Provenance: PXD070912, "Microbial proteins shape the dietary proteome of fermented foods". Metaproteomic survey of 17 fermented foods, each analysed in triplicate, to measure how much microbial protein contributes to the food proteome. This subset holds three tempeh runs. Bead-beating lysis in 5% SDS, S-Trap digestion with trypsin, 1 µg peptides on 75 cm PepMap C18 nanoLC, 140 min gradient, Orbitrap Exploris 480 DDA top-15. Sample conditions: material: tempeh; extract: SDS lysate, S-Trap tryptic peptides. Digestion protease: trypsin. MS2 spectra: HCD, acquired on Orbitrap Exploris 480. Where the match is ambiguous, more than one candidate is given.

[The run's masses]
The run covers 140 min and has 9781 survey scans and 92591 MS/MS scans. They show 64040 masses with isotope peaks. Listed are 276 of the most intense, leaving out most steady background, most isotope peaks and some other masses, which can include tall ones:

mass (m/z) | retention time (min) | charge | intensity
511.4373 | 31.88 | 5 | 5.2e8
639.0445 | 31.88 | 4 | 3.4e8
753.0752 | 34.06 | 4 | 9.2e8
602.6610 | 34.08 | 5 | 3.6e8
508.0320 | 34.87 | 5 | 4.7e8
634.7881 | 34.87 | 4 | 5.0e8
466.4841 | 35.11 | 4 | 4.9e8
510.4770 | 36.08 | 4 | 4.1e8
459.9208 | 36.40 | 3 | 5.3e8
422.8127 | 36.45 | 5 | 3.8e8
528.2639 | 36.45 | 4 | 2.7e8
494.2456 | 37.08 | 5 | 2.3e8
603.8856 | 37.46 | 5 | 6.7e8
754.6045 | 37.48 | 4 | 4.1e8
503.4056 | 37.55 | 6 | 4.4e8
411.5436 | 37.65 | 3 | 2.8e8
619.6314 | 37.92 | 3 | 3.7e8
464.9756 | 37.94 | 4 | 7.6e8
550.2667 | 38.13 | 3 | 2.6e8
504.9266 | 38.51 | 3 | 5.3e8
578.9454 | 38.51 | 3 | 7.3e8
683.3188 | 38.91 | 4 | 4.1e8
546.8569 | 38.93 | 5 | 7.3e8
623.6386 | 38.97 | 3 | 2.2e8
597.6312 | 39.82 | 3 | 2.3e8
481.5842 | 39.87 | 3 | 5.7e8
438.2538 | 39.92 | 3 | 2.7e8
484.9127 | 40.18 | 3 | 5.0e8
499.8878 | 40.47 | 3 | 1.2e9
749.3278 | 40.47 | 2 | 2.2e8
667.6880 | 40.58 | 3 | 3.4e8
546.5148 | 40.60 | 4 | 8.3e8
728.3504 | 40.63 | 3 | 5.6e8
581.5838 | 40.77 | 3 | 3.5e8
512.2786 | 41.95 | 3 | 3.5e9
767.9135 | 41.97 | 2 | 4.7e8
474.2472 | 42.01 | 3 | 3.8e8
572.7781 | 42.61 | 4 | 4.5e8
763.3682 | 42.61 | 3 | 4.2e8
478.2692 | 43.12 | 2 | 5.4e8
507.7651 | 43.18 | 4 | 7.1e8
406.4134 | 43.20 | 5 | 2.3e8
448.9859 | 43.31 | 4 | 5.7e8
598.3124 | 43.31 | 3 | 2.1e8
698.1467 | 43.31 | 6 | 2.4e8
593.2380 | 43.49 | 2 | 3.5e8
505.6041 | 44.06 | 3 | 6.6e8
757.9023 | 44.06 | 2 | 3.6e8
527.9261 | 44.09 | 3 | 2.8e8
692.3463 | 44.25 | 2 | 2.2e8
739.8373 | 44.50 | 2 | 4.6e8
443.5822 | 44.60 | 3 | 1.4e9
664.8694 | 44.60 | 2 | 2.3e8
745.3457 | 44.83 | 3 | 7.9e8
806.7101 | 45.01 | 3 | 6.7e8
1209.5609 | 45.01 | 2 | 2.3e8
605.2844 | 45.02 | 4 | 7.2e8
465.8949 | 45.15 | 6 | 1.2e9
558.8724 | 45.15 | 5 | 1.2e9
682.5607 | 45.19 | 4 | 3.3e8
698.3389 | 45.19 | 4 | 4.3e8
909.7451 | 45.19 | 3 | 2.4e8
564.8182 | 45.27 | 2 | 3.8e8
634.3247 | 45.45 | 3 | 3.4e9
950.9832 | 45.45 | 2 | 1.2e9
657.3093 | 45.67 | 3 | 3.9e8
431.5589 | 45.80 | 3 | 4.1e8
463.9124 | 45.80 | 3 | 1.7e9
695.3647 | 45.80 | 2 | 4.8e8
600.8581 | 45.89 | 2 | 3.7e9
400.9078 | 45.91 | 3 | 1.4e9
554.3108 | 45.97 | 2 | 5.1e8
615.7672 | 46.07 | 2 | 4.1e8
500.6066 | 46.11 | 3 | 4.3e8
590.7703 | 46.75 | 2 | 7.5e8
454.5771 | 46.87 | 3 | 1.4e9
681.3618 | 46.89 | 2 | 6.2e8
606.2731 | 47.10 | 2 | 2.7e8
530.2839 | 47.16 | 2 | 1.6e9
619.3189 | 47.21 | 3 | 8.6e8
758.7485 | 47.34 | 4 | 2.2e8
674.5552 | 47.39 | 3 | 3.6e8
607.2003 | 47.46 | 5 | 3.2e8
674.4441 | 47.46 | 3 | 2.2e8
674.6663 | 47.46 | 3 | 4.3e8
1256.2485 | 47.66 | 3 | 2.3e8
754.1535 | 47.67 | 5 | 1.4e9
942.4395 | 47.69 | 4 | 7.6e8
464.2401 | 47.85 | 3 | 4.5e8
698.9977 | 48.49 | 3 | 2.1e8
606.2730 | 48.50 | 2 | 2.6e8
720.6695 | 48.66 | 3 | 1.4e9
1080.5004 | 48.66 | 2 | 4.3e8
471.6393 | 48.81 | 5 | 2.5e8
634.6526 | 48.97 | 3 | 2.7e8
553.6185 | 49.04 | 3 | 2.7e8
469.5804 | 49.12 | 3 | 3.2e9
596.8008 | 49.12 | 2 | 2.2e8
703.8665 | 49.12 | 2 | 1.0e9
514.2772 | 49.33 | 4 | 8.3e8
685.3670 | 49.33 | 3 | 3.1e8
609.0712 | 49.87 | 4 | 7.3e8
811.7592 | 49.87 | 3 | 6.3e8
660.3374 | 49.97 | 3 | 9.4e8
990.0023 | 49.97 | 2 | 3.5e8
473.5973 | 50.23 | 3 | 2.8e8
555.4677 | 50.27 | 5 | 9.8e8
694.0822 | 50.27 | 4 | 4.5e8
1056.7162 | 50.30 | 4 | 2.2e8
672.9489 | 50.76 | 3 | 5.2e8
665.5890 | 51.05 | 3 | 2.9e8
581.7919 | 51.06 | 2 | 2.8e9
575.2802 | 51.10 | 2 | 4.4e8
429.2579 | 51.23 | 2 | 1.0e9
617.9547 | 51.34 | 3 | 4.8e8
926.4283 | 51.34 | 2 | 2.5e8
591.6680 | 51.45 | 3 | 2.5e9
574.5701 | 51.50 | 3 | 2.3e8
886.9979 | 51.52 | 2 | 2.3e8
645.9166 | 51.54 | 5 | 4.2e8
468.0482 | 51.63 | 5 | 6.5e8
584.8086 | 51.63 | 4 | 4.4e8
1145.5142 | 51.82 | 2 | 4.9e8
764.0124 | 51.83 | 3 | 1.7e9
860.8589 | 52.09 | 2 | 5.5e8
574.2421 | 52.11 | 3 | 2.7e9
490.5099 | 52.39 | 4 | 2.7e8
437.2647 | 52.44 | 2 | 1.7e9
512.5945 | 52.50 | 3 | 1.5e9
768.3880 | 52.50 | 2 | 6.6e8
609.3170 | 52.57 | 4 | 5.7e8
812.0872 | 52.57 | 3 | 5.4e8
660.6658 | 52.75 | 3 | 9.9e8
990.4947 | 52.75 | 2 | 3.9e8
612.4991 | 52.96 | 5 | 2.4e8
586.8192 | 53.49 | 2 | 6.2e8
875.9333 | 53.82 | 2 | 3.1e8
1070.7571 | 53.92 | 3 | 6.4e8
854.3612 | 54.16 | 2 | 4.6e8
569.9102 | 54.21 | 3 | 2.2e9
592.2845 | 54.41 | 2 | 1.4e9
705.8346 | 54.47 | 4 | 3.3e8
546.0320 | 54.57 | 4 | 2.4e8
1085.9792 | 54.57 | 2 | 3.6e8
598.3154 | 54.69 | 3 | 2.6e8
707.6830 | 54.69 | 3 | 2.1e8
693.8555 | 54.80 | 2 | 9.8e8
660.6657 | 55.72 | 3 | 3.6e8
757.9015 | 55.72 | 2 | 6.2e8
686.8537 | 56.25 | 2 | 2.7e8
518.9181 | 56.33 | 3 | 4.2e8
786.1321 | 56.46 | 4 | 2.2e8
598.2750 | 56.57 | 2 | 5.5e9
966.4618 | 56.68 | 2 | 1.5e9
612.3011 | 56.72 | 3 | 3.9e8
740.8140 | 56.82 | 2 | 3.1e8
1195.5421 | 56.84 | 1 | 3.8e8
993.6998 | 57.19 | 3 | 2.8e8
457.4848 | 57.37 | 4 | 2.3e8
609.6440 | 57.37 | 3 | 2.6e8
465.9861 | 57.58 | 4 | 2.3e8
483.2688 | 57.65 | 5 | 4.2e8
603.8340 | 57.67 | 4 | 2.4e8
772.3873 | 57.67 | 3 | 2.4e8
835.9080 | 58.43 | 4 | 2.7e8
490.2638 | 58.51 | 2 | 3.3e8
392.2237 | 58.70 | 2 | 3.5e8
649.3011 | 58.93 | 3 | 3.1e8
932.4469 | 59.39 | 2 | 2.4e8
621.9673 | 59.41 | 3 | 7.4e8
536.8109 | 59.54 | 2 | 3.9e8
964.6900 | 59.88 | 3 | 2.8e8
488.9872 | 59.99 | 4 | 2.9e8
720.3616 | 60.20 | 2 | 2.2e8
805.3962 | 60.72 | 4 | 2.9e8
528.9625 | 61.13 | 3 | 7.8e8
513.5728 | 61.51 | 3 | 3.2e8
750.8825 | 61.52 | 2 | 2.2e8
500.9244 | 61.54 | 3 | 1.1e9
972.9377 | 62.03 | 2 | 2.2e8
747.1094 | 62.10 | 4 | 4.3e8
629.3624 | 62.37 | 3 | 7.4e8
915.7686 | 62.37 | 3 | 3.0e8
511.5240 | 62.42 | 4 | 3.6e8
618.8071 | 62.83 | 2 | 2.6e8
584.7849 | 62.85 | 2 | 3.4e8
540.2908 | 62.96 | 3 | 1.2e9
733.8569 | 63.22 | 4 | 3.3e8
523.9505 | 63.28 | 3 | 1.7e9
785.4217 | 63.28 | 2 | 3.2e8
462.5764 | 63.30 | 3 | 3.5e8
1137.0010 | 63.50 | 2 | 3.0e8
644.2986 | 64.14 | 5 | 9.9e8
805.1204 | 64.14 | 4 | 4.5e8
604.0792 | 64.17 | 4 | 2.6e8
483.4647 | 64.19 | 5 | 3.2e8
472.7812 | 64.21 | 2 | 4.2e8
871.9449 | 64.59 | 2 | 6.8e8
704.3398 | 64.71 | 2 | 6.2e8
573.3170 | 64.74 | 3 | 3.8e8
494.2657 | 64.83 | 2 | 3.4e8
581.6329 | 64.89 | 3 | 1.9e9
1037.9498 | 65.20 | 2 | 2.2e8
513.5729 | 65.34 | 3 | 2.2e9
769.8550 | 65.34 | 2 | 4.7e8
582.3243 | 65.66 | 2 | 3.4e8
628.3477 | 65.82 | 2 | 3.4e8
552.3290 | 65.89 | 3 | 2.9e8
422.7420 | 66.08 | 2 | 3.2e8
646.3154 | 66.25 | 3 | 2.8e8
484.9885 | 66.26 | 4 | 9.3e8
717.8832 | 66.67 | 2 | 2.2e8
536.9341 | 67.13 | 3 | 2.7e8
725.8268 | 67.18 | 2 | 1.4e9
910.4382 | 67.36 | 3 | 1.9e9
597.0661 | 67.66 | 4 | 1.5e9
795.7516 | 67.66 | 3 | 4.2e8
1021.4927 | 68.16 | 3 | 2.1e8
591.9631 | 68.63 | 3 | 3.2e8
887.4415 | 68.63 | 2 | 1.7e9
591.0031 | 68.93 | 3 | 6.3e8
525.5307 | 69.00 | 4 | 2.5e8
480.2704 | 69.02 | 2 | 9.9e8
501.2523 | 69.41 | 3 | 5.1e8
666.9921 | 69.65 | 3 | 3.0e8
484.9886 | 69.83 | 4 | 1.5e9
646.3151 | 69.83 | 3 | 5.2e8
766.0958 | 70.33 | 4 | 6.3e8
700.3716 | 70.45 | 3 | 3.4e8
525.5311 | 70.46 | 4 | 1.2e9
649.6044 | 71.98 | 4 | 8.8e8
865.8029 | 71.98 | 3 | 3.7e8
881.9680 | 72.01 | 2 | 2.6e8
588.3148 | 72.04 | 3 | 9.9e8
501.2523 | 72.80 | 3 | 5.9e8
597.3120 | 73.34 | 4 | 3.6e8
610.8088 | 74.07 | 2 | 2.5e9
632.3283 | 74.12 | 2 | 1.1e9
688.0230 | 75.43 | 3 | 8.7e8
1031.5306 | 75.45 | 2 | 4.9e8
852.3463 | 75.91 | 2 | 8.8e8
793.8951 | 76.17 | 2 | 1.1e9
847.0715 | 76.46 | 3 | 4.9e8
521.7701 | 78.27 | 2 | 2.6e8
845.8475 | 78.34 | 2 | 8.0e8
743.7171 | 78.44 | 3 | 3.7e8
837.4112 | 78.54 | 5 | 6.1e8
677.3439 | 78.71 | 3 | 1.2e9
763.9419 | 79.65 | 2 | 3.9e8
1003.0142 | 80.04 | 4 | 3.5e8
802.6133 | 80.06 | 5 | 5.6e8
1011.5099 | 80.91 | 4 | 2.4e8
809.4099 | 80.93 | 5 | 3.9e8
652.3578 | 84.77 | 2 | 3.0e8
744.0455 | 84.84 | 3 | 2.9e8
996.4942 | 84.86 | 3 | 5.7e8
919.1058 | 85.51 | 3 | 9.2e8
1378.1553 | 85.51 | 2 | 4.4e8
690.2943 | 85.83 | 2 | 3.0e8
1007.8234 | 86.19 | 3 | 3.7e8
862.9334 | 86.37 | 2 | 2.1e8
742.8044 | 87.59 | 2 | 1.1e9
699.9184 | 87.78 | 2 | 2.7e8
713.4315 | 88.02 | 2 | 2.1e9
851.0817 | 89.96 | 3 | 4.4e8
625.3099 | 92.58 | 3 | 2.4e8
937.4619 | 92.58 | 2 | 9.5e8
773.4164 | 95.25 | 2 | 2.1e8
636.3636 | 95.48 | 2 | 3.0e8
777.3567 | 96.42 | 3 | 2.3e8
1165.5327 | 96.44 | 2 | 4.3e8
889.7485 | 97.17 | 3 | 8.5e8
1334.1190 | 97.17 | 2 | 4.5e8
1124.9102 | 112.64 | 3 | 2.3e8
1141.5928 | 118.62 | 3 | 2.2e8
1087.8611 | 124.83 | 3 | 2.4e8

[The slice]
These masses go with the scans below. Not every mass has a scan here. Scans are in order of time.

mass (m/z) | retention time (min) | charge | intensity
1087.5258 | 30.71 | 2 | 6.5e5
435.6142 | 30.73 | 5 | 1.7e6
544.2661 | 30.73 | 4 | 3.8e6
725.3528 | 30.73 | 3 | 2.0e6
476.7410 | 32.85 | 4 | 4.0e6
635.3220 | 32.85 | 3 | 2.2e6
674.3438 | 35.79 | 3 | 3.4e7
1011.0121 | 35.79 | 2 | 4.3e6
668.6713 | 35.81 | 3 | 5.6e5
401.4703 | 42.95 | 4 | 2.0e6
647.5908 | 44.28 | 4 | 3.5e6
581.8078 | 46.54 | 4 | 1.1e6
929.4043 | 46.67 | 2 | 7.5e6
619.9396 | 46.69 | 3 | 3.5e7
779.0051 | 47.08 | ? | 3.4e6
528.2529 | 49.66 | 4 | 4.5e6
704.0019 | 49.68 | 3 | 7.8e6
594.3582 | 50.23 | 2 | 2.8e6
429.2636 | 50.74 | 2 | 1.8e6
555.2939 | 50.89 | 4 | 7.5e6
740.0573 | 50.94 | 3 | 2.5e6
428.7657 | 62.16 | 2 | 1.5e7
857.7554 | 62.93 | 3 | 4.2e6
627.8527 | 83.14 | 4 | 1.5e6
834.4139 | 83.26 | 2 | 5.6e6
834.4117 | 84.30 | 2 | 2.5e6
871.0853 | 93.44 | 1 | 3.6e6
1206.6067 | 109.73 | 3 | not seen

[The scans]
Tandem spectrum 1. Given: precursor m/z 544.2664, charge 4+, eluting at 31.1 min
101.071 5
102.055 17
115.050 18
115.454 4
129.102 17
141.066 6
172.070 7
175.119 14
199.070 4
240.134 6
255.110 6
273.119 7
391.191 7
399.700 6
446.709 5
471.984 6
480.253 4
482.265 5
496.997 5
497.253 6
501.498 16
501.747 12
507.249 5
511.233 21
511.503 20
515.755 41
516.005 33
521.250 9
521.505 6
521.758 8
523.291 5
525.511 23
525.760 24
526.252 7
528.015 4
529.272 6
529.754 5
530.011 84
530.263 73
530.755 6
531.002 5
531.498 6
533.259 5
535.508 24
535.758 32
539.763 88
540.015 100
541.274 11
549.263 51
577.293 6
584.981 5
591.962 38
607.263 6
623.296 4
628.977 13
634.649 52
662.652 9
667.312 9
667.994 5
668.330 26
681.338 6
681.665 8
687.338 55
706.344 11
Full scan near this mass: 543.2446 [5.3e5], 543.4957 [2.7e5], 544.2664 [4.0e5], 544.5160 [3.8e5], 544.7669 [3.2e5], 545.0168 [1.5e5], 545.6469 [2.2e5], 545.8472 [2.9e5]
Peaks accounted for:
y1: 175.12
y3: 391.19
y5: 607.26
y7^2: 446.71
y8^2: 511.23
y13^3: 549.26
y14^3: 591.96
y15^3: 634.65
y16^3: 668.33
y16^4: 501.50
y17^3: 687.34
y17^4: 515.76
y18^3: 706.34
y18^4: 530.01
b2: 115.05
b3: 172.07
b4: 273.12
b6: 529.27
b13^3: 480.25
b18^3: 667.31
b4-H2O: 255.11
p-H2O^4: 539.76
p-NH3^4: 540.02
imm. Q: 101.07
imm. E: 102.06
y16^4 13C: 501.75
y17^4 13C: 516.01
y18^4 13C: 530.26
Suggested sequence: GGGTQKPIREEERESESER
Estimated confidence: 0.99

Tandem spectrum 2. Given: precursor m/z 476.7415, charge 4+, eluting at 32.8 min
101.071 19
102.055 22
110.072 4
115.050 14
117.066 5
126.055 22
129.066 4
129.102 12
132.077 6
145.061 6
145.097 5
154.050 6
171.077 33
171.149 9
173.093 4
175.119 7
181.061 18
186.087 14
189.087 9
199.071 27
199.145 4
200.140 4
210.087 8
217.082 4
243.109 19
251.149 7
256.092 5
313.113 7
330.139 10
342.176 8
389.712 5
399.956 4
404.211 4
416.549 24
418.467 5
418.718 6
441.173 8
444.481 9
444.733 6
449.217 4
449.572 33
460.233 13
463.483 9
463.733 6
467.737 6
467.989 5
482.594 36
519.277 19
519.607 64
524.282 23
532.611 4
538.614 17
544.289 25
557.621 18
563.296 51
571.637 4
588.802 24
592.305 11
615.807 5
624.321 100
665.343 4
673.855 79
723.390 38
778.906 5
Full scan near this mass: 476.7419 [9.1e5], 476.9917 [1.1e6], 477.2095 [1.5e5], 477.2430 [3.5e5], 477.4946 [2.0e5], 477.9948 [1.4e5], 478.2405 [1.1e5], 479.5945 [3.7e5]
Peaks accounted for:
y1: 175.12
y8^2: 460.23
y9^2: 524.28
y10^2: 588.80
y11^2: 624.32
y11^3: 416.55
y12^2: 673.86
y12^3: 449.57
y13^2: 723.39
y13^3: 482.59
y15^3: 544.29
y16^3: 563.30
y17^3: 592.31
y17^4: 444.48
b2: 217.08
y11-NH3^2: 615.81
y12-NH3^2: 665.34
y14-NH3^2: 778.91
b2-H2O: 199.07
b3-H2O: 256.09
b4-H2O: 313.11
b5-H2O: 441.17
a1: 102.06
a2: 189.09
GG internal: 115.05
SG-CO internal: 117.07
SG internal: 145.06
TA-CO internal: 145.10
VV-CO internal: 171.15
TA internal: 173.09
GQ internal: 186.09
VV internal: 199.15
GGQ internal: 243.11
SGGQ internal: 330.14
GGQV internal: 342.18
imm. Q: 101.07
y17^4 13C: 444.73
Suggested sequence: ESGGQVVAEKGRETETAR
Estimated confidence: 0.99

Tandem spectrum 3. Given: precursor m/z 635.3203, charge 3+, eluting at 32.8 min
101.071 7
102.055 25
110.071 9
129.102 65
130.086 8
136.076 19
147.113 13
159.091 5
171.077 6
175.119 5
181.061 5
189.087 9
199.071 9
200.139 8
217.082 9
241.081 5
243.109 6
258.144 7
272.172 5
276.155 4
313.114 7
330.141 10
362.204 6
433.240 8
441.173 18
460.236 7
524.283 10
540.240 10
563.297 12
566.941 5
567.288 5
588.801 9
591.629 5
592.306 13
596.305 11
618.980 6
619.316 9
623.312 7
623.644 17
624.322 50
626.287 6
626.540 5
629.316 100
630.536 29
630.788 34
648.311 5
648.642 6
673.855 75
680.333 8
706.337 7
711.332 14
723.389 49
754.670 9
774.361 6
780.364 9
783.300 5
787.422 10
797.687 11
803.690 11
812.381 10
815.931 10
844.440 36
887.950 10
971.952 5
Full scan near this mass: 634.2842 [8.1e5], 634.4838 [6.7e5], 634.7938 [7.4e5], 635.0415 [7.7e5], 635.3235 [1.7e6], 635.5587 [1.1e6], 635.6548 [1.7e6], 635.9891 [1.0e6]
Same neutral mass as scan 2, at another charge and at about the same time. Recurring here: that scan's y8^2, y9^2, y10^2, y11^2, y12^2, y13^2, y16^3 and y17^3.
Peaks accounted for:
y1: 175.12
y6: 706.34
y8^2: 460.24
y9^2: 524.28
y10^2: 588.80
y11^2: 624.32
y12^2: 673.86
y13^2: 723.39
y14^2: 787.42
y15^2: 815.93
y16^2: 844.44
y16^3: 563.30
y17^2: 887.95
y17^3: 592.31
b2: 217.08
b2-H2O: 199.07
b4-H2O: 313.11
b5-H2O: 441.17
b6-H2O: 540.24
b8-NH3: 711.33
a1: 102.06
a2: 189.09
p-H2O^3: 629.32
GGQ internal: 243.11
EK internal: 258.14
SGGQ internal: 330.14
imm. Q: 101.07
Suggested sequence: ESGGQVVAEKGRETETAR
Estimated confidence: 0.99

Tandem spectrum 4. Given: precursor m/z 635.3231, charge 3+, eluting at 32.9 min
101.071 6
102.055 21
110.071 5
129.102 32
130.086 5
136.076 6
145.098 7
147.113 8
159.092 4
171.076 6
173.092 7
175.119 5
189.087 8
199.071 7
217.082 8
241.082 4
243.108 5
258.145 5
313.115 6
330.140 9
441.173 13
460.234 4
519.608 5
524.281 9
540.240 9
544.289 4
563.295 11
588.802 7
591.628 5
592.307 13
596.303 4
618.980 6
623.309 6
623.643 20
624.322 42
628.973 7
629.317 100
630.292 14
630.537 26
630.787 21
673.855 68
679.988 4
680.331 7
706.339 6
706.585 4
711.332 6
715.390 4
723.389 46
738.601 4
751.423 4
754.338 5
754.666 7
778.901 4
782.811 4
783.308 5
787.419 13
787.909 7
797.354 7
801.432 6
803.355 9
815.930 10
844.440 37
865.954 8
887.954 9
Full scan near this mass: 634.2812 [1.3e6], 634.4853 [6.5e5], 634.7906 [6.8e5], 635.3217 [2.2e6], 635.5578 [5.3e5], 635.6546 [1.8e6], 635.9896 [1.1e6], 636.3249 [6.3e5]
Same precursor as scan 3 and at about the same time. Shared peaks include scan 3's y12^2, y13^2, y14^2, y15^2, y16^2, y16^3, y17^2 and y17^3.
Peaks accounted for:
y1: 175.12
y6: 706.34
y8^2: 460.23
y9^2: 524.28
y10^2: 588.80
y11^2: 624.32
y12^2: 673.86
y13^2: 723.39
y14^2: 787.42
y15^2: 815.93
y15^3: 544.29
y16^2: 844.44
y16^3: 563.30
y17^2: 887.95
y17^3: 592.31
b2: 217.08
y14-NH3^2: 778.90
b2-H2O: 199.07
b4-H2O: 313.12
b5-H2O: 441.17
b6-H2O: 540.24
b8-NH3: 711.33
a1: 102.06
a2: 189.09
p-H2O^3: 629.32
TA-CO internal: 145.10
TA internal: 173.09
GGQ internal: 243.11
EK internal: 258.15
SGGQ internal: 330.14
imm. Q: 101.07
Suggested sequence: ESGGQVVAEKGRETETAR
Estimated confidence: 0.99

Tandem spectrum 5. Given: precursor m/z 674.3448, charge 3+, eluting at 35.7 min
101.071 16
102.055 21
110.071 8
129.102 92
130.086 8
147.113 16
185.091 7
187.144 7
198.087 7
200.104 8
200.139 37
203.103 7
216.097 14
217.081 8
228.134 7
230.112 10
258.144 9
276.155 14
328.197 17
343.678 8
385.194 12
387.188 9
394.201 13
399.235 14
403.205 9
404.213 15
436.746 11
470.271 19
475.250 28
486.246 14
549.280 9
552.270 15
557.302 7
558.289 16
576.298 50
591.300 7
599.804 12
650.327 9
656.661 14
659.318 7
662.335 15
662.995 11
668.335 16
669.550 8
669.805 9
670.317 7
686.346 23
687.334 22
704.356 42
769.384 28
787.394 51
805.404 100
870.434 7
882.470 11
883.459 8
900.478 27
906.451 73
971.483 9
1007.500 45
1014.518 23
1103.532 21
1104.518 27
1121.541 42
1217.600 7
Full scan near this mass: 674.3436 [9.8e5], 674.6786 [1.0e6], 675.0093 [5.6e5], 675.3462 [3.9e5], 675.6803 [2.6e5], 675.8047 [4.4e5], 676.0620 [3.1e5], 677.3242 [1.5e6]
Peaks accounted for:
y1: 147.11
y2: 276.16
y3: 404.21
y4: 475.25
y5: 576.30
y6: 704.36
y7: 805.40
y7^2: 403.21
y8: 906.45
y9: 1007.50
y10: 1121.54
y12^2: 668.34
b2: 200.14
b3: 328.20
b4: 399.24
b5: 470.27
b6: 557.30
b7: 686.35
b7^2: 343.68
b8: 787.39
b8^2: 394.20
b9: 900.48
b10: 1014.52
b11^2: 558.29
y1-H2O: 129.10
y1-NH3: 130.09
y2-H2O: 258.14
y3-NH3: 387.19
y6-NH3: 687.33
y10-H2O: 1103.53
y10-NH3: 1104.52
y10-H2O^2: 552.27
y11-NH3: 1217.60
b8-H2O: 769.38
b8-H2O^2: 385.19
b9-H2O: 882.47
b11-H2O^2: 549.28
b12-H2O^2: 599.80
b13-H2O^2: 650.33
TT-H2O internal: 185.09
NT-H2O internal: 198.09
QA internal: 200.10
TT internal: 203.10
NT internal: 216.10
SE internal: 217.08
LN internal: 228.13
TQ internal: 230.11
imm. Q: 101.07
imm. E: 102.06
Suggested sequence: AKQAASETLNTTTQTAQEK
Estimated confidence: 0.99

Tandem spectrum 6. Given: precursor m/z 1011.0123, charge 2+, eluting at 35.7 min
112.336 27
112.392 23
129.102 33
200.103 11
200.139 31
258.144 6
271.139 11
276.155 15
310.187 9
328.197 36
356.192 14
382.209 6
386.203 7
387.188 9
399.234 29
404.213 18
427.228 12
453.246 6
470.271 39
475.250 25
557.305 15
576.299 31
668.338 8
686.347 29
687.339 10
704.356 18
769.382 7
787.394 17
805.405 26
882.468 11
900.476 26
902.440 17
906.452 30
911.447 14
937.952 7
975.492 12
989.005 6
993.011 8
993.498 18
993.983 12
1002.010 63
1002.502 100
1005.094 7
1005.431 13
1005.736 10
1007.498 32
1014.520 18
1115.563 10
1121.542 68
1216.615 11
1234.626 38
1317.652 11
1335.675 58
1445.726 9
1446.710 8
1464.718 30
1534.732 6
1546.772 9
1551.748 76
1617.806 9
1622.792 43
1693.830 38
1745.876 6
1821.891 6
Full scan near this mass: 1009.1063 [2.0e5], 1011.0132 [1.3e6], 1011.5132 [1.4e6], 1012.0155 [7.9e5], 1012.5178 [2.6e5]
Same neutral mass as scan 5, in a different charge state and at about the same time. The peaks in common include scan 5's y4, y5, y6, y7, y8, y9, y10 and y12^2.
Peaks accounted for:
y2: 276.16
y3: 404.21
y4: 475.25
y5: 576.30
y6: 704.36
y7: 805.41
y8: 906.45
y9: 1007.50
y10: 1121.54
y11: 1234.63
y12: 1335.68
y12^2: 668.34
y13: 1464.72
y14: 1551.75
y15: 1622.79
y16: 1693.83
y17: 1821.89
y17^2: 911.45
y18^2: 975.49
b2: 200.14
b3: 328.20
b4: 399.23
b5: 470.27
b6: 557.31
b7: 686.35
b8: 787.39
b9: 900.48
b10: 1014.52
b11: 1115.56
b12: 1216.62
b13: 1317.65
b14: 1445.73
b15: 1546.77
b16: 1617.81
b17: 1745.88
b18^2: 937.95
y1-H2O: 129.10
y2-H2O: 258.14
y3-H2O: 386.20
y3-NH3: 387.19
y13-H2O: 1446.71
y14-NH3: 1534.73
y17-H2O^2: 902.44
b3-H2O: 310.19
b4-NH3: 382.21
b5-NH3: 453.25
b8-H2O: 769.38
b9-H2O: 882.47
p-H2O^2: 1002.01
p-NH3^2: 1002.50
QA internal: 200.10
QAA internal: 271.14
Suggested sequence: AKQAASETLNTTTQTAQEK
Estimated confidence: 0.99

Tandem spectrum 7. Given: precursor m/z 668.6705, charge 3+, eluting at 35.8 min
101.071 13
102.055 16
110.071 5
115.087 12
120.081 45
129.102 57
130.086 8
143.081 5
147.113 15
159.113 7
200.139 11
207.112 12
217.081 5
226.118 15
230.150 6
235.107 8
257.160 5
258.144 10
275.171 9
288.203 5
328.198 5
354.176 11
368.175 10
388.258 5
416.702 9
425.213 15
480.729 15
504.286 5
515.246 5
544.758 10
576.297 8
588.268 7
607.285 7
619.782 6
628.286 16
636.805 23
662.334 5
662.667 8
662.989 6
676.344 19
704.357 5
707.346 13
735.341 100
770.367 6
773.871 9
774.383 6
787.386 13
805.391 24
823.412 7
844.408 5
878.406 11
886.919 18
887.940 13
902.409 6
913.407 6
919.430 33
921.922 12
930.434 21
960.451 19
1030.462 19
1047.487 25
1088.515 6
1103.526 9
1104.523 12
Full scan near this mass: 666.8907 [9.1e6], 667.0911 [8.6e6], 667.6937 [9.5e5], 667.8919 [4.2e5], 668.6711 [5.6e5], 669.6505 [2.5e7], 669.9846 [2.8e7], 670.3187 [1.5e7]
Peaks accounted for:
y1: 147.11
y5: 576.30
y6: 704.36
y10: 1104.52
b2: 200.14
b3: 328.20
b8: 787.39
y1-H2O: 129.10
y1-NH3: 130.09
y2-H2O: 258.14
b8-NH3: 770.37
p-H2O^3: 662.67
p-NH3^3: 662.99
imm. Q: 101.07
imm. E: 102.06
Suggested sequence: AKQAASETLN(-nh3)TTTQTAQEK
Estimated confidence: 0.35

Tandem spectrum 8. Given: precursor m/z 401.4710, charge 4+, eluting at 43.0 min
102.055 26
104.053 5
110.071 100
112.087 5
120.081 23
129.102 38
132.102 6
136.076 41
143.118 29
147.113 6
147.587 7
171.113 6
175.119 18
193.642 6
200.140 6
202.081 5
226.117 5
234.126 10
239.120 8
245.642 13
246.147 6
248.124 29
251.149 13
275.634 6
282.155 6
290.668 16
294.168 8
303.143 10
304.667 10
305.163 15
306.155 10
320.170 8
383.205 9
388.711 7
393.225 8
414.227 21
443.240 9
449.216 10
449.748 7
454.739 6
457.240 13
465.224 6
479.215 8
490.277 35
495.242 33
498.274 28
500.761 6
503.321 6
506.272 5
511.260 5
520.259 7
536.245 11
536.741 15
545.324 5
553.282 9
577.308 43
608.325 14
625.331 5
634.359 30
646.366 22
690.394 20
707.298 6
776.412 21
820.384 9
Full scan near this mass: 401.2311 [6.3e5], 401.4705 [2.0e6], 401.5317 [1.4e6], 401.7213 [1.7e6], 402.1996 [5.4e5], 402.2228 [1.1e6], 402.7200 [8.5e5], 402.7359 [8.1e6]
Peaks accounted for:
y1: 175.12
y3: 393.23
y4: 490.28
y4^2: 245.64
y5: 577.31
y6: 690.39
y7^2: 414.23
y8^2: 449.75
y9^2: 498.27
b2: 294.17
b2^2: 147.59
b4: 495.24
b4^2: 248.12
b5: 608.33
b5^2: 304.67
b7: 776.41
b7^2: 388.71
b8^2: 457.24
b8^3: 305.16
b4-H2O^2: 239.12
SN internal: 202.08
HI internal: 251.15
PAH internal: 306.16
PAHIS internal: 506.27
imm. H: 110.07
imm. R-NH3: 112.09
imm. F: 120.08
Suggested sequence: RHSNIPAHISPAFR
Estimated confidence: 0.99

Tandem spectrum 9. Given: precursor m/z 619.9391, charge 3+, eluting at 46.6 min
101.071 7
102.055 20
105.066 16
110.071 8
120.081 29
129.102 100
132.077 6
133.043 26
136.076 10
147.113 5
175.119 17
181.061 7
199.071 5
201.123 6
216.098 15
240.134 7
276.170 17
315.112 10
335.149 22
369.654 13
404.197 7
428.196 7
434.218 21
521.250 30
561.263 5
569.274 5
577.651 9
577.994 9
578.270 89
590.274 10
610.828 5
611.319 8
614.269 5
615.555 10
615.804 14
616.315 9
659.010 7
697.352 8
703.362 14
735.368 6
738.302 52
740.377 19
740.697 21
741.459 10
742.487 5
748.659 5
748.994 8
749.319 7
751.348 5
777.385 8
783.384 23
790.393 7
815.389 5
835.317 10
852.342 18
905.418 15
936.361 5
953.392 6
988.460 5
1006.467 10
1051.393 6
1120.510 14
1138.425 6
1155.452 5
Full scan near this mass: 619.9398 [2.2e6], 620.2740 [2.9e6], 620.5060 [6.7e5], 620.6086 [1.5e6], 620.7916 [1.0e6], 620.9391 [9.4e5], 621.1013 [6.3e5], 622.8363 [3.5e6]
Peaks accounted for:
y1: 175.12
y2: 335.15
y3: 434.22
y4: 521.25
y5: 578.27
y6: 738.30
y6^2: 369.65
y7: 852.34
y8: 953.39
y10: 1155.45
b2: 276.17
b5: 590.27
b6: 703.36
b7: 790.39
b8: 905.42
b9: 1006.47
b10: 1120.51
y7-NH3: 835.32
y8-NH3: 936.36
y9-NH3: 1051.39
y10-NH3: 1138.43
b9-H2O: 988.46
p-NH3^3: 614.27
LS internal: 201.12
TN internal: 216.10
GPC(cam) internal: 315.11
GPC(cam)L internal: 428.20
imm. F: 120.08
imm. C(cam): 133.04
Suggested sequence: FKGPC(cam)LSDTNC(cam)GSVC(cam)R
Estimated confidence: 0.98

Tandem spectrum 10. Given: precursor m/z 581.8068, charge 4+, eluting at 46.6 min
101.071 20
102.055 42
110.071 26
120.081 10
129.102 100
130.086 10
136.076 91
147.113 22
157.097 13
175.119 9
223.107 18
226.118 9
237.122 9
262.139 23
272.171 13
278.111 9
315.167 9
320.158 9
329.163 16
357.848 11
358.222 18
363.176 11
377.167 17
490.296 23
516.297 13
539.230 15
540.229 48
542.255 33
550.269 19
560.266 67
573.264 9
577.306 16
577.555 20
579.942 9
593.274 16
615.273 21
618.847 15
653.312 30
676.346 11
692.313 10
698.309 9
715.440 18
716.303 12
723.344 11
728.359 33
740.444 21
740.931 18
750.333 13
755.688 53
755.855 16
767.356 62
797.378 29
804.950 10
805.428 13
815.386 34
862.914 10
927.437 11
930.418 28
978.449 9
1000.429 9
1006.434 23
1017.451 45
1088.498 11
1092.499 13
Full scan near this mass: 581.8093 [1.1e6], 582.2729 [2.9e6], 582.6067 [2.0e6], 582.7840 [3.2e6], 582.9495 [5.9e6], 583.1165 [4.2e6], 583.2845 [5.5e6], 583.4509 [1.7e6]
Peaks accounted for:
y1: 147.11
y6: 715.44
y6^2: 358.22
y7^3: 272.17
y13^2: 740.44
y14^2: 804.95
b5: 615.27
b13^2: 755.86
y1-H2O: 129.10
y1-NH3: 130.09
b6-H2O: 698.31
p-H2O^4: 577.31
p-NH3^4: 577.56
imm. E: 102.06
imm. H: 110.07
Suggested sequence: RLDDDTESLAHEKVPTELKK
Estimated confidence: 0.90

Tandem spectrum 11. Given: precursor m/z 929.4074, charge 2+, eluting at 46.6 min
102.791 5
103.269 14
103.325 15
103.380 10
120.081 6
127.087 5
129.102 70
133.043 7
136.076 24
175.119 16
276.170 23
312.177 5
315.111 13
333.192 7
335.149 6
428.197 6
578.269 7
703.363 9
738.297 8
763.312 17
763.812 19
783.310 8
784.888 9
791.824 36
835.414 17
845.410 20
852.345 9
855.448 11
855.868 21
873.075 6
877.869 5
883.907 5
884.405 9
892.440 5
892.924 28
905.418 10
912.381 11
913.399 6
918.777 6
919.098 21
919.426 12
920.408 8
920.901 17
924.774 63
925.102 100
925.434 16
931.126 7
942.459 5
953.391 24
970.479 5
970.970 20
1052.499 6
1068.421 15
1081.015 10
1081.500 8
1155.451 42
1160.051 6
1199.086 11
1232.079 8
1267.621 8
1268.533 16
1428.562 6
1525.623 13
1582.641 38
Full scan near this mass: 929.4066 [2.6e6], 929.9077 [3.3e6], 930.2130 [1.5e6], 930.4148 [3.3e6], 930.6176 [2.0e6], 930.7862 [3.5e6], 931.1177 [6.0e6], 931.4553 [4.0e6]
Same neutral mass as scan 9, at another charge and at about the same time. Shared peaks include that scan's b8, y1, y2, y5, y6, y7, y8 and y10.
Peaks accounted for:
y1: 175.12
y2: 335.15
y5: 578.27
y6: 738.30
y7: 852.35
y8: 953.39
y9: 1068.42
y10: 1155.45
y11: 1268.53
y12: 1428.56
y13: 1525.62
y13^2: 763.31
y14: 1582.64
y14^2: 791.82
y15^2: 855.87
b2: 276.17
b3: 333.19
b6: 703.36
b8: 905.42
y14-NH3^2: 783.31
GPC(cam) internal: 315.11
GPC(cam)L internal: 428.20
imm. F: 120.08
imm. C(cam): 133.04
y13^2 13C: 763.81
Suggested sequence: FKGPC(cam)LSDTNC(cam)GSVC(cam)R
Estimated confidence: 0.99

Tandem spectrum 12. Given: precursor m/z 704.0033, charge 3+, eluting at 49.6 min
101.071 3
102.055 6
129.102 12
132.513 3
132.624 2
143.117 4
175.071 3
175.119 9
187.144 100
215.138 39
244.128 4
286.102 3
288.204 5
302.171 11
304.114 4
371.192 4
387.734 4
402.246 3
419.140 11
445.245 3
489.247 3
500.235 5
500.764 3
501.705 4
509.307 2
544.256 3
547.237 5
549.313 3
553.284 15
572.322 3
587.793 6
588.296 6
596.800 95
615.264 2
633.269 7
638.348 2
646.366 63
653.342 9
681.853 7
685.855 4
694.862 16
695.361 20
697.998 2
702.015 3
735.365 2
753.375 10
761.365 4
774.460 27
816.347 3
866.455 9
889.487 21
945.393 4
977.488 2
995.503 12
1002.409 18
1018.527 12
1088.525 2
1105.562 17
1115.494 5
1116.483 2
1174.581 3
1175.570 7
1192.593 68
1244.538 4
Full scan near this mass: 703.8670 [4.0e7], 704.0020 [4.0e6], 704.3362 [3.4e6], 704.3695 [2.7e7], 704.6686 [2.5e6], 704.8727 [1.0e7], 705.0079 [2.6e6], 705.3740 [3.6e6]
Peaks accounted for:
y4: 509.31
y5: 638.35
y6: 753.38
y7: 866.46
y8: 995.50
b8: 816.35
b9: 945.39
b10: 1002.41
b10^2: 501.71
b11: 1115.49
b12: 1244.54
y1-H2O: 129.10
y6-H2O: 735.37
y8-H2O: 977.49
y8-H2O^2: 489.25
p-H2O^3: 698.00
imm. E: 102.06
Suggested sequence: SGGERAEEEGIEIDESKFK
Estimated confidence: 0.90
Probable co-eluting peptide: TISSEDKPFNLR (2+), giving y1 175.12, b2 215.14, y2 288.20, b3 302.17, y3 402.25, y4 549.31, b6 633.27, y5 646.37, b7 761.37, y6 774.46, y7 889.49, y8 1018.53, y9 1105.56, y10 1192.59

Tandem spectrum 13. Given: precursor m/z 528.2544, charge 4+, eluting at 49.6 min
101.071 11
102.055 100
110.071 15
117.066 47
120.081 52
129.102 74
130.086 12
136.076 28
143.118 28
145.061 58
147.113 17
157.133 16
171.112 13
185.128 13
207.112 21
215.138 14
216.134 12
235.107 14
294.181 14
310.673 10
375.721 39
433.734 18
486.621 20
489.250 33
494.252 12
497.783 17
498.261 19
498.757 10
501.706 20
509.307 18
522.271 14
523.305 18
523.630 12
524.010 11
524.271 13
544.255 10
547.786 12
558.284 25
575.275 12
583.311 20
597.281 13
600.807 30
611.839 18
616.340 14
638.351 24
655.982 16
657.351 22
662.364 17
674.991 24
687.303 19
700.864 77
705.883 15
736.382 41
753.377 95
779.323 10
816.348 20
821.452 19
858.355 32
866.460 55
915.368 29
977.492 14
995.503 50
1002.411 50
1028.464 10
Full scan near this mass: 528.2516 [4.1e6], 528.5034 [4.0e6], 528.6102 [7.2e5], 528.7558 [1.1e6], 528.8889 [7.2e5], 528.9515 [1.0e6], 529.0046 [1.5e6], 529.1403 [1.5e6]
The same neutral mass as scan 12, at another charge and at about the same time. The peaks in common include that scan's b8, b10, b10^2, y4, y5, y6, y7 and y8.
Peaks accounted for:
y1: 147.11
y2: 294.18
y4: 509.31
y5: 638.35
y6: 753.38
y7: 866.46
y7^2: 433.73
y8: 995.50
y10^2: 583.31
y17^3: 655.98
y18^3: 674.99
b2: 145.06
b7: 687.30
b8: 816.35
b10: 1002.41
b10^2: 501.71
y1-H2O: 129.10
y1-NH3: 130.09
y5-H2O^2: 310.67
y8-H2O: 977.49
y8-H2O^2: 489.25
a2: 117.07
GI-CO internal: 143.12
GI internal: 171.11
SK internal: 216.13
imm. E: 102.06
imm. F: 120.08
Suggested sequence: SGGERAEEEGIEIDESKFK
Estimated confidence: 0.99

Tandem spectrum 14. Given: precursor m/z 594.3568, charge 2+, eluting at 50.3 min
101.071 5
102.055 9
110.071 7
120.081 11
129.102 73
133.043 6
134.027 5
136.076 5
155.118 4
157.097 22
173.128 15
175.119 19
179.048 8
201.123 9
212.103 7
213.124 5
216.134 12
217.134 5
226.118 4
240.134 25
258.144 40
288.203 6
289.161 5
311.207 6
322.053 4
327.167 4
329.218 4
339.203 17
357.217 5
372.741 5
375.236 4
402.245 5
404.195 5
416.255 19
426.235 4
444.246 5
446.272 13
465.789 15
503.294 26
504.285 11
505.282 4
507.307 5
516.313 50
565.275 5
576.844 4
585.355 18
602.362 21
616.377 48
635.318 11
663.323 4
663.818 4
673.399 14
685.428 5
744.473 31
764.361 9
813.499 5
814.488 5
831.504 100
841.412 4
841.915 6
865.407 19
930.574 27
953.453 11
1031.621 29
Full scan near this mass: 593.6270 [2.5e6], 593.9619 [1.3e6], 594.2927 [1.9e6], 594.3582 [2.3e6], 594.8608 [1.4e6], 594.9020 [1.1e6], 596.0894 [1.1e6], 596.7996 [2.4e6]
Peaks accounted for:
y1: 175.12
y2: 289.16
y3: 402.25
y4: 503.29
y5: 616.38
y6: 744.47
y6^2: 372.74
y7: 831.50
y7^2: 416.26
y8: 930.57
y8^2: 465.79
y9: 1031.62
y9^2: 516.31
b2: 157.10
b3: 258.14
b4: 357.22
b5: 444.25
b7: 685.43
b10^2: 507.31
y7-H2O: 813.50
b3-H2O: 240.13
b4-H2O: 339.20
b5-H2O: 426.24
a2: 129.10
a4: 329.22
p-H2O^2: 585.36
VT-CO internal: 173.13
VT internal: 201.12
SK internal: 216.13
Suggested sequence: GVTVSKLTLNR
Estimated confidence: 0.99

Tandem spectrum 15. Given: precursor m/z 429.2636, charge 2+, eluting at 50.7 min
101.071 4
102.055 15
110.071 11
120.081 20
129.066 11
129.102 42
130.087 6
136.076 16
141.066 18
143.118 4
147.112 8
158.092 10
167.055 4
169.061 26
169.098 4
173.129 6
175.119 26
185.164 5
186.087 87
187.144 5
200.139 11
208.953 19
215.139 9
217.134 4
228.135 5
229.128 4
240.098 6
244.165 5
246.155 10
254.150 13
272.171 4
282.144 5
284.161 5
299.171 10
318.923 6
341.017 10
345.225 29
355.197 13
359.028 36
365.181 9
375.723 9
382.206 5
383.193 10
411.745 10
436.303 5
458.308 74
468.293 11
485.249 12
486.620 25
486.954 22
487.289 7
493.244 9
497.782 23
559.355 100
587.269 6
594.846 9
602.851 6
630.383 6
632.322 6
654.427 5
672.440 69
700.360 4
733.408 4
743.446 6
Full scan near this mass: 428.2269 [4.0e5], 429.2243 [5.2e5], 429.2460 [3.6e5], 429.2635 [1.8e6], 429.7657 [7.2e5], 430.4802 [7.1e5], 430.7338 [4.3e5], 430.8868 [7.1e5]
Peaks accounted for:
y1: 175.12
y2: 246.16
y3: 345.23
y4: 458.31
y5: 559.36
y6: 672.44
b2: 186.09
b3: 299.17
y2-NH3: 229.13
y6-H2O: 654.43
b2-NH3: 169.06
b3-NH3: 282.14
b4-H2O: 382.21
b4-NH3: 383.19
a2: 158.09
LT-CO internal: 187.14
NL-CO internal: 200.14
LT internal: 215.14
NL internal: 228.14
Suggested sequence: ANLTLVAR
Estimated confidence: 0.99

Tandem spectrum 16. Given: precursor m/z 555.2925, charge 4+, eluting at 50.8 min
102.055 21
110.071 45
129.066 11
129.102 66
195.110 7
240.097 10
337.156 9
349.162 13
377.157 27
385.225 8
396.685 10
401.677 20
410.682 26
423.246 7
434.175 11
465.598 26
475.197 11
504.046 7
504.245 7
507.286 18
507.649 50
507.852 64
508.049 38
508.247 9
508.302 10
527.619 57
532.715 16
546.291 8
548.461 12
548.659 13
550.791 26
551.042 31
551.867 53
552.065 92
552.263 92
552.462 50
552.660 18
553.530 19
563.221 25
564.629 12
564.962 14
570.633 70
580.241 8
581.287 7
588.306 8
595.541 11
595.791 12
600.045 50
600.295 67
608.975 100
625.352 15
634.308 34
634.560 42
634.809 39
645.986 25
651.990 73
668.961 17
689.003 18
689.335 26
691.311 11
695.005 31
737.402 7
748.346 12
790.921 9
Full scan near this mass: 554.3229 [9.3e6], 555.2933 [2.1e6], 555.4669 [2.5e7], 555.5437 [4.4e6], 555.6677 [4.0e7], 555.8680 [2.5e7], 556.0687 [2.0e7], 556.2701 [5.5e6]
Peaks accounted for:
y6: 546.29
y8: 748.35
y12^2: 588.31
y15^2: 737.40
b11^2: 550.79
y1-H2O: 129.10
a1: 102.06
p-NH3^4: 551.04
Suggested sequence: EGKDTTLGKLGELKDSAADAAK
Estimated confidence: 0.60

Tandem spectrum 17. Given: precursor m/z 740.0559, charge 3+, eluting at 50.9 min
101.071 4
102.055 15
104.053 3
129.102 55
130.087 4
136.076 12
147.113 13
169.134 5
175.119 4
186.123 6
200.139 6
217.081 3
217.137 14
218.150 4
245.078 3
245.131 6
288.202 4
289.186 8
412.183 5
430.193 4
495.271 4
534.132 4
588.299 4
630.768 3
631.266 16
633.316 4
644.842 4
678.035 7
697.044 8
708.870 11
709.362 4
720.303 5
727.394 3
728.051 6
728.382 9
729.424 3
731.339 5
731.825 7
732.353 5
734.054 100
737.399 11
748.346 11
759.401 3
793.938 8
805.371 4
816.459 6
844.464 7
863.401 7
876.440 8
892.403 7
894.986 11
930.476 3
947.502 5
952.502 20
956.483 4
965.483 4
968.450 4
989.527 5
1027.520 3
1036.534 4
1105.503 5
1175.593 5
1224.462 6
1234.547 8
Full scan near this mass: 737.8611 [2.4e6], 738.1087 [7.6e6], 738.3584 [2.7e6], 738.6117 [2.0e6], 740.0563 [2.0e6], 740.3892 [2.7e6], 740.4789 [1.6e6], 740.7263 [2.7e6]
Peaks accounted for:
y1: 147.11
y2: 218.15
y3: 289.19
y7: 633.32
y8: 748.35
y9: 876.44
y10: 989.53
y10^2: 495.27
y12: 1175.59
y12^2: 588.30
y13^2: 644.84
y15^2: 737.40
y16^2: 793.94
y17^2: 844.46
y18^2: 894.99
y19^2: 952.50
y20^3: 678.04
y21^3: 697.04
b4: 430.19
b9: 930.48
b19^2: 965.48
b21^2: 1036.53
y1-H2O: 129.10
y1-NH3: 130.09
y2-H2O: 200.14
b4-H2O: 412.18
b14-NH3^2: 727.39
b19-H2O^2: 956.48
b21-H2O^2: 1027.52
a1: 102.06
p-H2O^3: 734.05
GK internal: 186.12
DT internal: 217.08
Suggested sequence: EGKDTTLGKLGELKDSAADAAK
Estimated confidence: 0.99

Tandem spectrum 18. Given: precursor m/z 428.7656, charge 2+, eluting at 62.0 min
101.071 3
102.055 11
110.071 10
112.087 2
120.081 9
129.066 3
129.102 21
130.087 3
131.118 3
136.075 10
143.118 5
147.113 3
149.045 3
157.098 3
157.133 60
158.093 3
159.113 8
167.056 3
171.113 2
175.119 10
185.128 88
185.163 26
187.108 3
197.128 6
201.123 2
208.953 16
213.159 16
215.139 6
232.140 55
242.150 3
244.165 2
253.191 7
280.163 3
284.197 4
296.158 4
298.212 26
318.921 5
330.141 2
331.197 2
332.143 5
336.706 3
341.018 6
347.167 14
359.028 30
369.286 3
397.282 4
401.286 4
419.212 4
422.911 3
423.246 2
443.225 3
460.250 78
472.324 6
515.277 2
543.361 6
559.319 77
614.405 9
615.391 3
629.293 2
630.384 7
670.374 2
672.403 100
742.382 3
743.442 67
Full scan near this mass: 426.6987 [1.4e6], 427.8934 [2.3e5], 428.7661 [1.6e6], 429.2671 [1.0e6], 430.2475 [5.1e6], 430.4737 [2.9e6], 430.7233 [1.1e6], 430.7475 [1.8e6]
Peaks accounted for:
y1: 175.12
y2: 232.14
y3: 347.17
y4: 460.25
y5: 559.32
y5^2: 280.16
y6: 672.40
y6^2: 336.71
y7: 743.44
b2: 185.13
b3: 298.21
b4: 397.28
y1-NH3: 158.09
y3-NH3: 330.14
y4-NH3: 443.23
a2: 157.13
a4: 369.29
LV-CO internal: 185.16
LV internal: 213.16
ALV internal: 284.20
imm. R-NH3: 112.09
Suggested sequence: IALVIDGR
Estimated confidence: 0.99

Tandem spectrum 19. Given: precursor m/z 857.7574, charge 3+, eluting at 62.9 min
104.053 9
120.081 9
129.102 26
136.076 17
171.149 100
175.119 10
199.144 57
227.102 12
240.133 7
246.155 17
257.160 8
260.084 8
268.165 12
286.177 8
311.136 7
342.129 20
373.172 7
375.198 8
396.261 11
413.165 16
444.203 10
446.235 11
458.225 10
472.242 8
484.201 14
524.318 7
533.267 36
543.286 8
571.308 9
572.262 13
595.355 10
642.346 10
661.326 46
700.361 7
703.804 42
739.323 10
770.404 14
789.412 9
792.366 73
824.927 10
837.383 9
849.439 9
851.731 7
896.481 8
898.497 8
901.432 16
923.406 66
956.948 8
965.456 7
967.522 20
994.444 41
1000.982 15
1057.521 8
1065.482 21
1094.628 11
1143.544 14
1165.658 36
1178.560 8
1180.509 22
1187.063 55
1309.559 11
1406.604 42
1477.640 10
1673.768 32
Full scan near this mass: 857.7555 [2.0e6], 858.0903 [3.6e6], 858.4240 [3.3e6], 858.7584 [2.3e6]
Peaks accounted for:
y1: 175.12
y2: 246.16
y3: 375.20
y4: 446.24
y5: 533.27
y6: 661.33
y7: 792.37
y8: 923.41
y9: 994.44
y10: 1065.48
y11: 1180.51
y12: 1309.56
y13: 1406.60
y13^2: 703.80
y14: 1477.64
y14^2: 739.32
y16: 1673.77
y16^2: 837.38
y17^2: 901.43
y18^2: 965.46
y19^2: 1000.98
y20^2: 1057.52
y22^2: 1143.54
y23^2: 1187.06
b2: 199.14
b3: 286.18
b5: 458.23
b6: 571.31
b7: 642.35
b8: 770.40
b9: 898.50
b11: 1094.63
b12: 1165.66
b16^2: 789.41
b17^2: 824.93
y18-NH3^2: 956.95
b3-H2O: 268.17
a2: 171.15
PE internal: 227.10
QK internal: 257.16
PED internal: 342.13
SGDL internal: 373.17
KPVA internal: 396.26
APED internal: 413.17
PEDAA internal: 484.20
imm. M: 104.05
Suggested sequence: VVSGDLAQKPVAPEDAAMMQSAEAR
Estimated confidence: 0.99

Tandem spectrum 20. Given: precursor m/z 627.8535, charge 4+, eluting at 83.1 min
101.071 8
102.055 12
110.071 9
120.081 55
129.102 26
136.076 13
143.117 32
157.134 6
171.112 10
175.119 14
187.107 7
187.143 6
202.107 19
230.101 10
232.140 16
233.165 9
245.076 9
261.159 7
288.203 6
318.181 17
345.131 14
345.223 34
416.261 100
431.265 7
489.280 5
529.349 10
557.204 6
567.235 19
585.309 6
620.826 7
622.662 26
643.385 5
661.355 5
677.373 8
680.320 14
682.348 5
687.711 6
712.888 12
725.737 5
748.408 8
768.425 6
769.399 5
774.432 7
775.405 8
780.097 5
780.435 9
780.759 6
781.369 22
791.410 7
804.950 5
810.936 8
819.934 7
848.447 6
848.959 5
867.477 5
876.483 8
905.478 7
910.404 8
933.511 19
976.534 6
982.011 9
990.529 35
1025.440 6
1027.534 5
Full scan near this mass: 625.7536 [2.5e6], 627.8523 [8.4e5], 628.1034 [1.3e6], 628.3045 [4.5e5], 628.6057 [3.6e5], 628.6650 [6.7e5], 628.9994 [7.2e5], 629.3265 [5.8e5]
Peaks accounted for:
y1: 175.12
y2: 232.14
y3: 345.22
y4: 416.26
y5: 529.35
y6: 643.39
y14^2: 768.43
y21^3: 780.10
b2: 171.11
b3: 318.18
b4: 431.27
b15^2: 819.93
b16^2: 876.48
b17^2: 933.51
b18^2: 990.53
b15-H2O^2: 810.94
b16-H2O^2: 867.48
b18-NH3^2: 982.01
a2: 143.12
LF-CO internal: 233.17
LF internal: 261.16
imm. Q: 101.07
imm. E: 102.06
imm. H: 110.07
imm. F: 120.08
y21^3 13C: 780.44
Suggested sequence: GLFIIDKEGVIQHSTINNLAIGR
Estimated confidence: 0.99

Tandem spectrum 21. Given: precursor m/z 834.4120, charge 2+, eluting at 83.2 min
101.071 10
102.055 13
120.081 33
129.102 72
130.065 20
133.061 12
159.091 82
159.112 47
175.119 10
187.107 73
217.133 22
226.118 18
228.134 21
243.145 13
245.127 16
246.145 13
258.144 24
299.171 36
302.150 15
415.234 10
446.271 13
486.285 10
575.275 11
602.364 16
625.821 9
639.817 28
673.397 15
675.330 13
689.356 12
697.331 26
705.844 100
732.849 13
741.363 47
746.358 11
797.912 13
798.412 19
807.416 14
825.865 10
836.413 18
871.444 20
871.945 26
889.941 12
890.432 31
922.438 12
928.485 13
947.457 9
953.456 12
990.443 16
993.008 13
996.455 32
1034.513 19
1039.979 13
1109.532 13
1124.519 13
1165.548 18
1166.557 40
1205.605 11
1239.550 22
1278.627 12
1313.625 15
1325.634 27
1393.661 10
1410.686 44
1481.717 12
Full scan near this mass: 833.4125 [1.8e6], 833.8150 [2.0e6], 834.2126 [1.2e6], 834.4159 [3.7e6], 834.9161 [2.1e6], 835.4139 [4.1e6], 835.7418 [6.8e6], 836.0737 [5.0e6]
Peaks accounted for:
y1: 133.06
y2: 246.15
y6: 689.36
y8: 996.46
y9: 1109.53
y10: 1166.56
y11: 1313.63
y12: 1410.69
y12^2: 705.84
y13: 1481.72
y13^2: 741.36
b2: 187.11
b3: 258.14
y2-H2O: 228.13
y10-NH3^2: 575.28
y12-NH3: 1393.66
y12-NH3^2: 697.33
y13-NH3^2: 732.85
a2: 159.11
PF-CO internal: 217.13
NK internal: 243.15
PF internal: 245.13
PFG internal: 302.15
VAPF internal: 415.23
imm. F: 120.08
Suggested sequence: SVAPFGLC(cam)FNSNKIN
Estimated confidence: 0.99

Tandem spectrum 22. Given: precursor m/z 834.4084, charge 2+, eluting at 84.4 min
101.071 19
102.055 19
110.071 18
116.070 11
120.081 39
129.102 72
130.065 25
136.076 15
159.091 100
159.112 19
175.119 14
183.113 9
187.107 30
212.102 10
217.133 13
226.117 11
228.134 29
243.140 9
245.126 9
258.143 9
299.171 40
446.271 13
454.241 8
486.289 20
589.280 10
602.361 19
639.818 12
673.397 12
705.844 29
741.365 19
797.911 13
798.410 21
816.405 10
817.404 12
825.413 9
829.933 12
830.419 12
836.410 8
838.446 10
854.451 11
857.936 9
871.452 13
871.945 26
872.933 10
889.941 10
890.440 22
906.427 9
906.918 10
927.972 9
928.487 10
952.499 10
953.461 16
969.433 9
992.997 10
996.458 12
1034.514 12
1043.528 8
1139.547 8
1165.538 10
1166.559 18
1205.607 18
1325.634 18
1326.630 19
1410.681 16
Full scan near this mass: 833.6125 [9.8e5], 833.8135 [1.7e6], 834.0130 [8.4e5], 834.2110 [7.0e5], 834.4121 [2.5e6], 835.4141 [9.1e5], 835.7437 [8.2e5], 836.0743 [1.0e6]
Same precursor as scan 21. The peaks in common include scan 21's b2, b3, y8, y10, y12, y12^2 and y13^2.
Peaks accounted for:
y8: 996.46
y10: 1166.56
y12: 1410.68
y12^2: 705.84
y13^2: 741.37
b2: 187.11
b3: 258.14
y2-H2O: 228.13
a2: 159.11
p-H2O^2: 825.41
imm. F: 120.08
Suggested sequence: SVAPFGLC(cam)FNSNKIN
Estimated confidence: 0.70

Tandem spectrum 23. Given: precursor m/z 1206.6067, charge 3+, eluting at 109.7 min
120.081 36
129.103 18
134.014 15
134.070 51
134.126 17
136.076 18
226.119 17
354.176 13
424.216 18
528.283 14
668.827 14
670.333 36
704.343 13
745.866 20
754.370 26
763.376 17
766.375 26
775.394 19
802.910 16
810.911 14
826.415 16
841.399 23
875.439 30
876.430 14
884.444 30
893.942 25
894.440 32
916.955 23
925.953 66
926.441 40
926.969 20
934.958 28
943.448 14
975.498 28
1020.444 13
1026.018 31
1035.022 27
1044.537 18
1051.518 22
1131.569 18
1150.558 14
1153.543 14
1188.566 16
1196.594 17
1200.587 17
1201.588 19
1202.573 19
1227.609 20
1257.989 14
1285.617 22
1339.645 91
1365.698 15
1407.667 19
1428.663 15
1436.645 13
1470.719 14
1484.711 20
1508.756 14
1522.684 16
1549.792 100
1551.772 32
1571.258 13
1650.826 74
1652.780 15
Peaks accounted for:
y4: 424.22
y7: 766.38
y12: 1339.65
y12^2: 670.33
y14: 1549.79
y14^2: 775.39
y15: 1650.83
b2: 226.12
b3: 354.18
b15^2: 763.38
b17^2: 884.44
b18^2: 934.96
b20^2: 1035.02
b10-NH3: 1051.52
b11-NH3: 1150.56
b13-NH3^2: 668.83
b14-NH3: 1407.67
b14-NH3^2: 704.34
b15-H2O^2: 754.37
b16-H2O^2: 810.91
b17-H2O^2: 875.44
b18-H2O^2: 925.95
b18-NH3^2: 926.44
b19-H2O^2: 975.50
b20-H2O^2: 1026.02
b22-NH3^2: 1131.57
p-H2O^3: 1200.59
imm. F: 120.08
imm. Y: 136.08
Suggested sequence: QPQGPKPGFMVEGATLETVTPIPYDVVNDLKGGY
Estimated confidence: 0.90

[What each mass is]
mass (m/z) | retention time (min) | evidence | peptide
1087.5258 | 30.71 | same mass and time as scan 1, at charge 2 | GGGTQKPIREEERESESER
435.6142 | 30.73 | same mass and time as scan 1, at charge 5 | GGGTQKPIREEERESESER
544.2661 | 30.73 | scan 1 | GGGTQKPIREEERESESER
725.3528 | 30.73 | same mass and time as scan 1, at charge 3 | GGGTQKPIREEERESESER
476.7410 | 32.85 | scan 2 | ESGGQVVAEKGRETETAR
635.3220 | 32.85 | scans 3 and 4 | ESGGQVVAEKGRETETAR
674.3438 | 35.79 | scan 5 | AKQAASETLNTTTQTAQEK
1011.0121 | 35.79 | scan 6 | AKQAASETLNTTTQTAQEK
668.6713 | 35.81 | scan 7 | AKQAASETLN(-nh3)TTTQTAQEK (only a guess)
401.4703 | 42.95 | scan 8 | RHSNIPAHISPAFR
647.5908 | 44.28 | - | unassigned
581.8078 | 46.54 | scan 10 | RLDDDTESLAHEKVPTELKK
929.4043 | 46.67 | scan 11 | FKGPC(cam)LSDTNC(cam)GSVC(cam)R
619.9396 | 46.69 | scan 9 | FKGPC(cam)LSDTNC(cam)GSVC(cam)R
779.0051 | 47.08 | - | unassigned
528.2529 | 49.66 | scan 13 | SGGERAEEEGIEIDESKFK
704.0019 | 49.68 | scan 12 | SGGERAEEEGIEIDESKFK
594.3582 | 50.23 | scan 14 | GVTVSKLTLNR
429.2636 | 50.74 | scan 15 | ANLTLVAR
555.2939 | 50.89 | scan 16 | EGKDTTLGKLGELKDSAADAAK (uncertain)
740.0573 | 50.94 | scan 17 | EGKDTTLGKLGELKDSAADAAK
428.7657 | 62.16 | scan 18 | IALVIDGR
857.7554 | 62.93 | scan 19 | VVSGDLAQKPVAPEDAAMMQSAEAR
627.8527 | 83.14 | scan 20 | GLFIIDKEGVIQHSTINNLAIGR
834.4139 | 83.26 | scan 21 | SVAPFGLC(cam)FNSNKIN
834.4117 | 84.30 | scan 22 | SVAPFGLC(cam)FNSNKIN (uncertain)
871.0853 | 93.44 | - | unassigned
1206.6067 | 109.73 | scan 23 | QPQGPKPGFMVEGATLETVTPIPYDVVNDLKGGY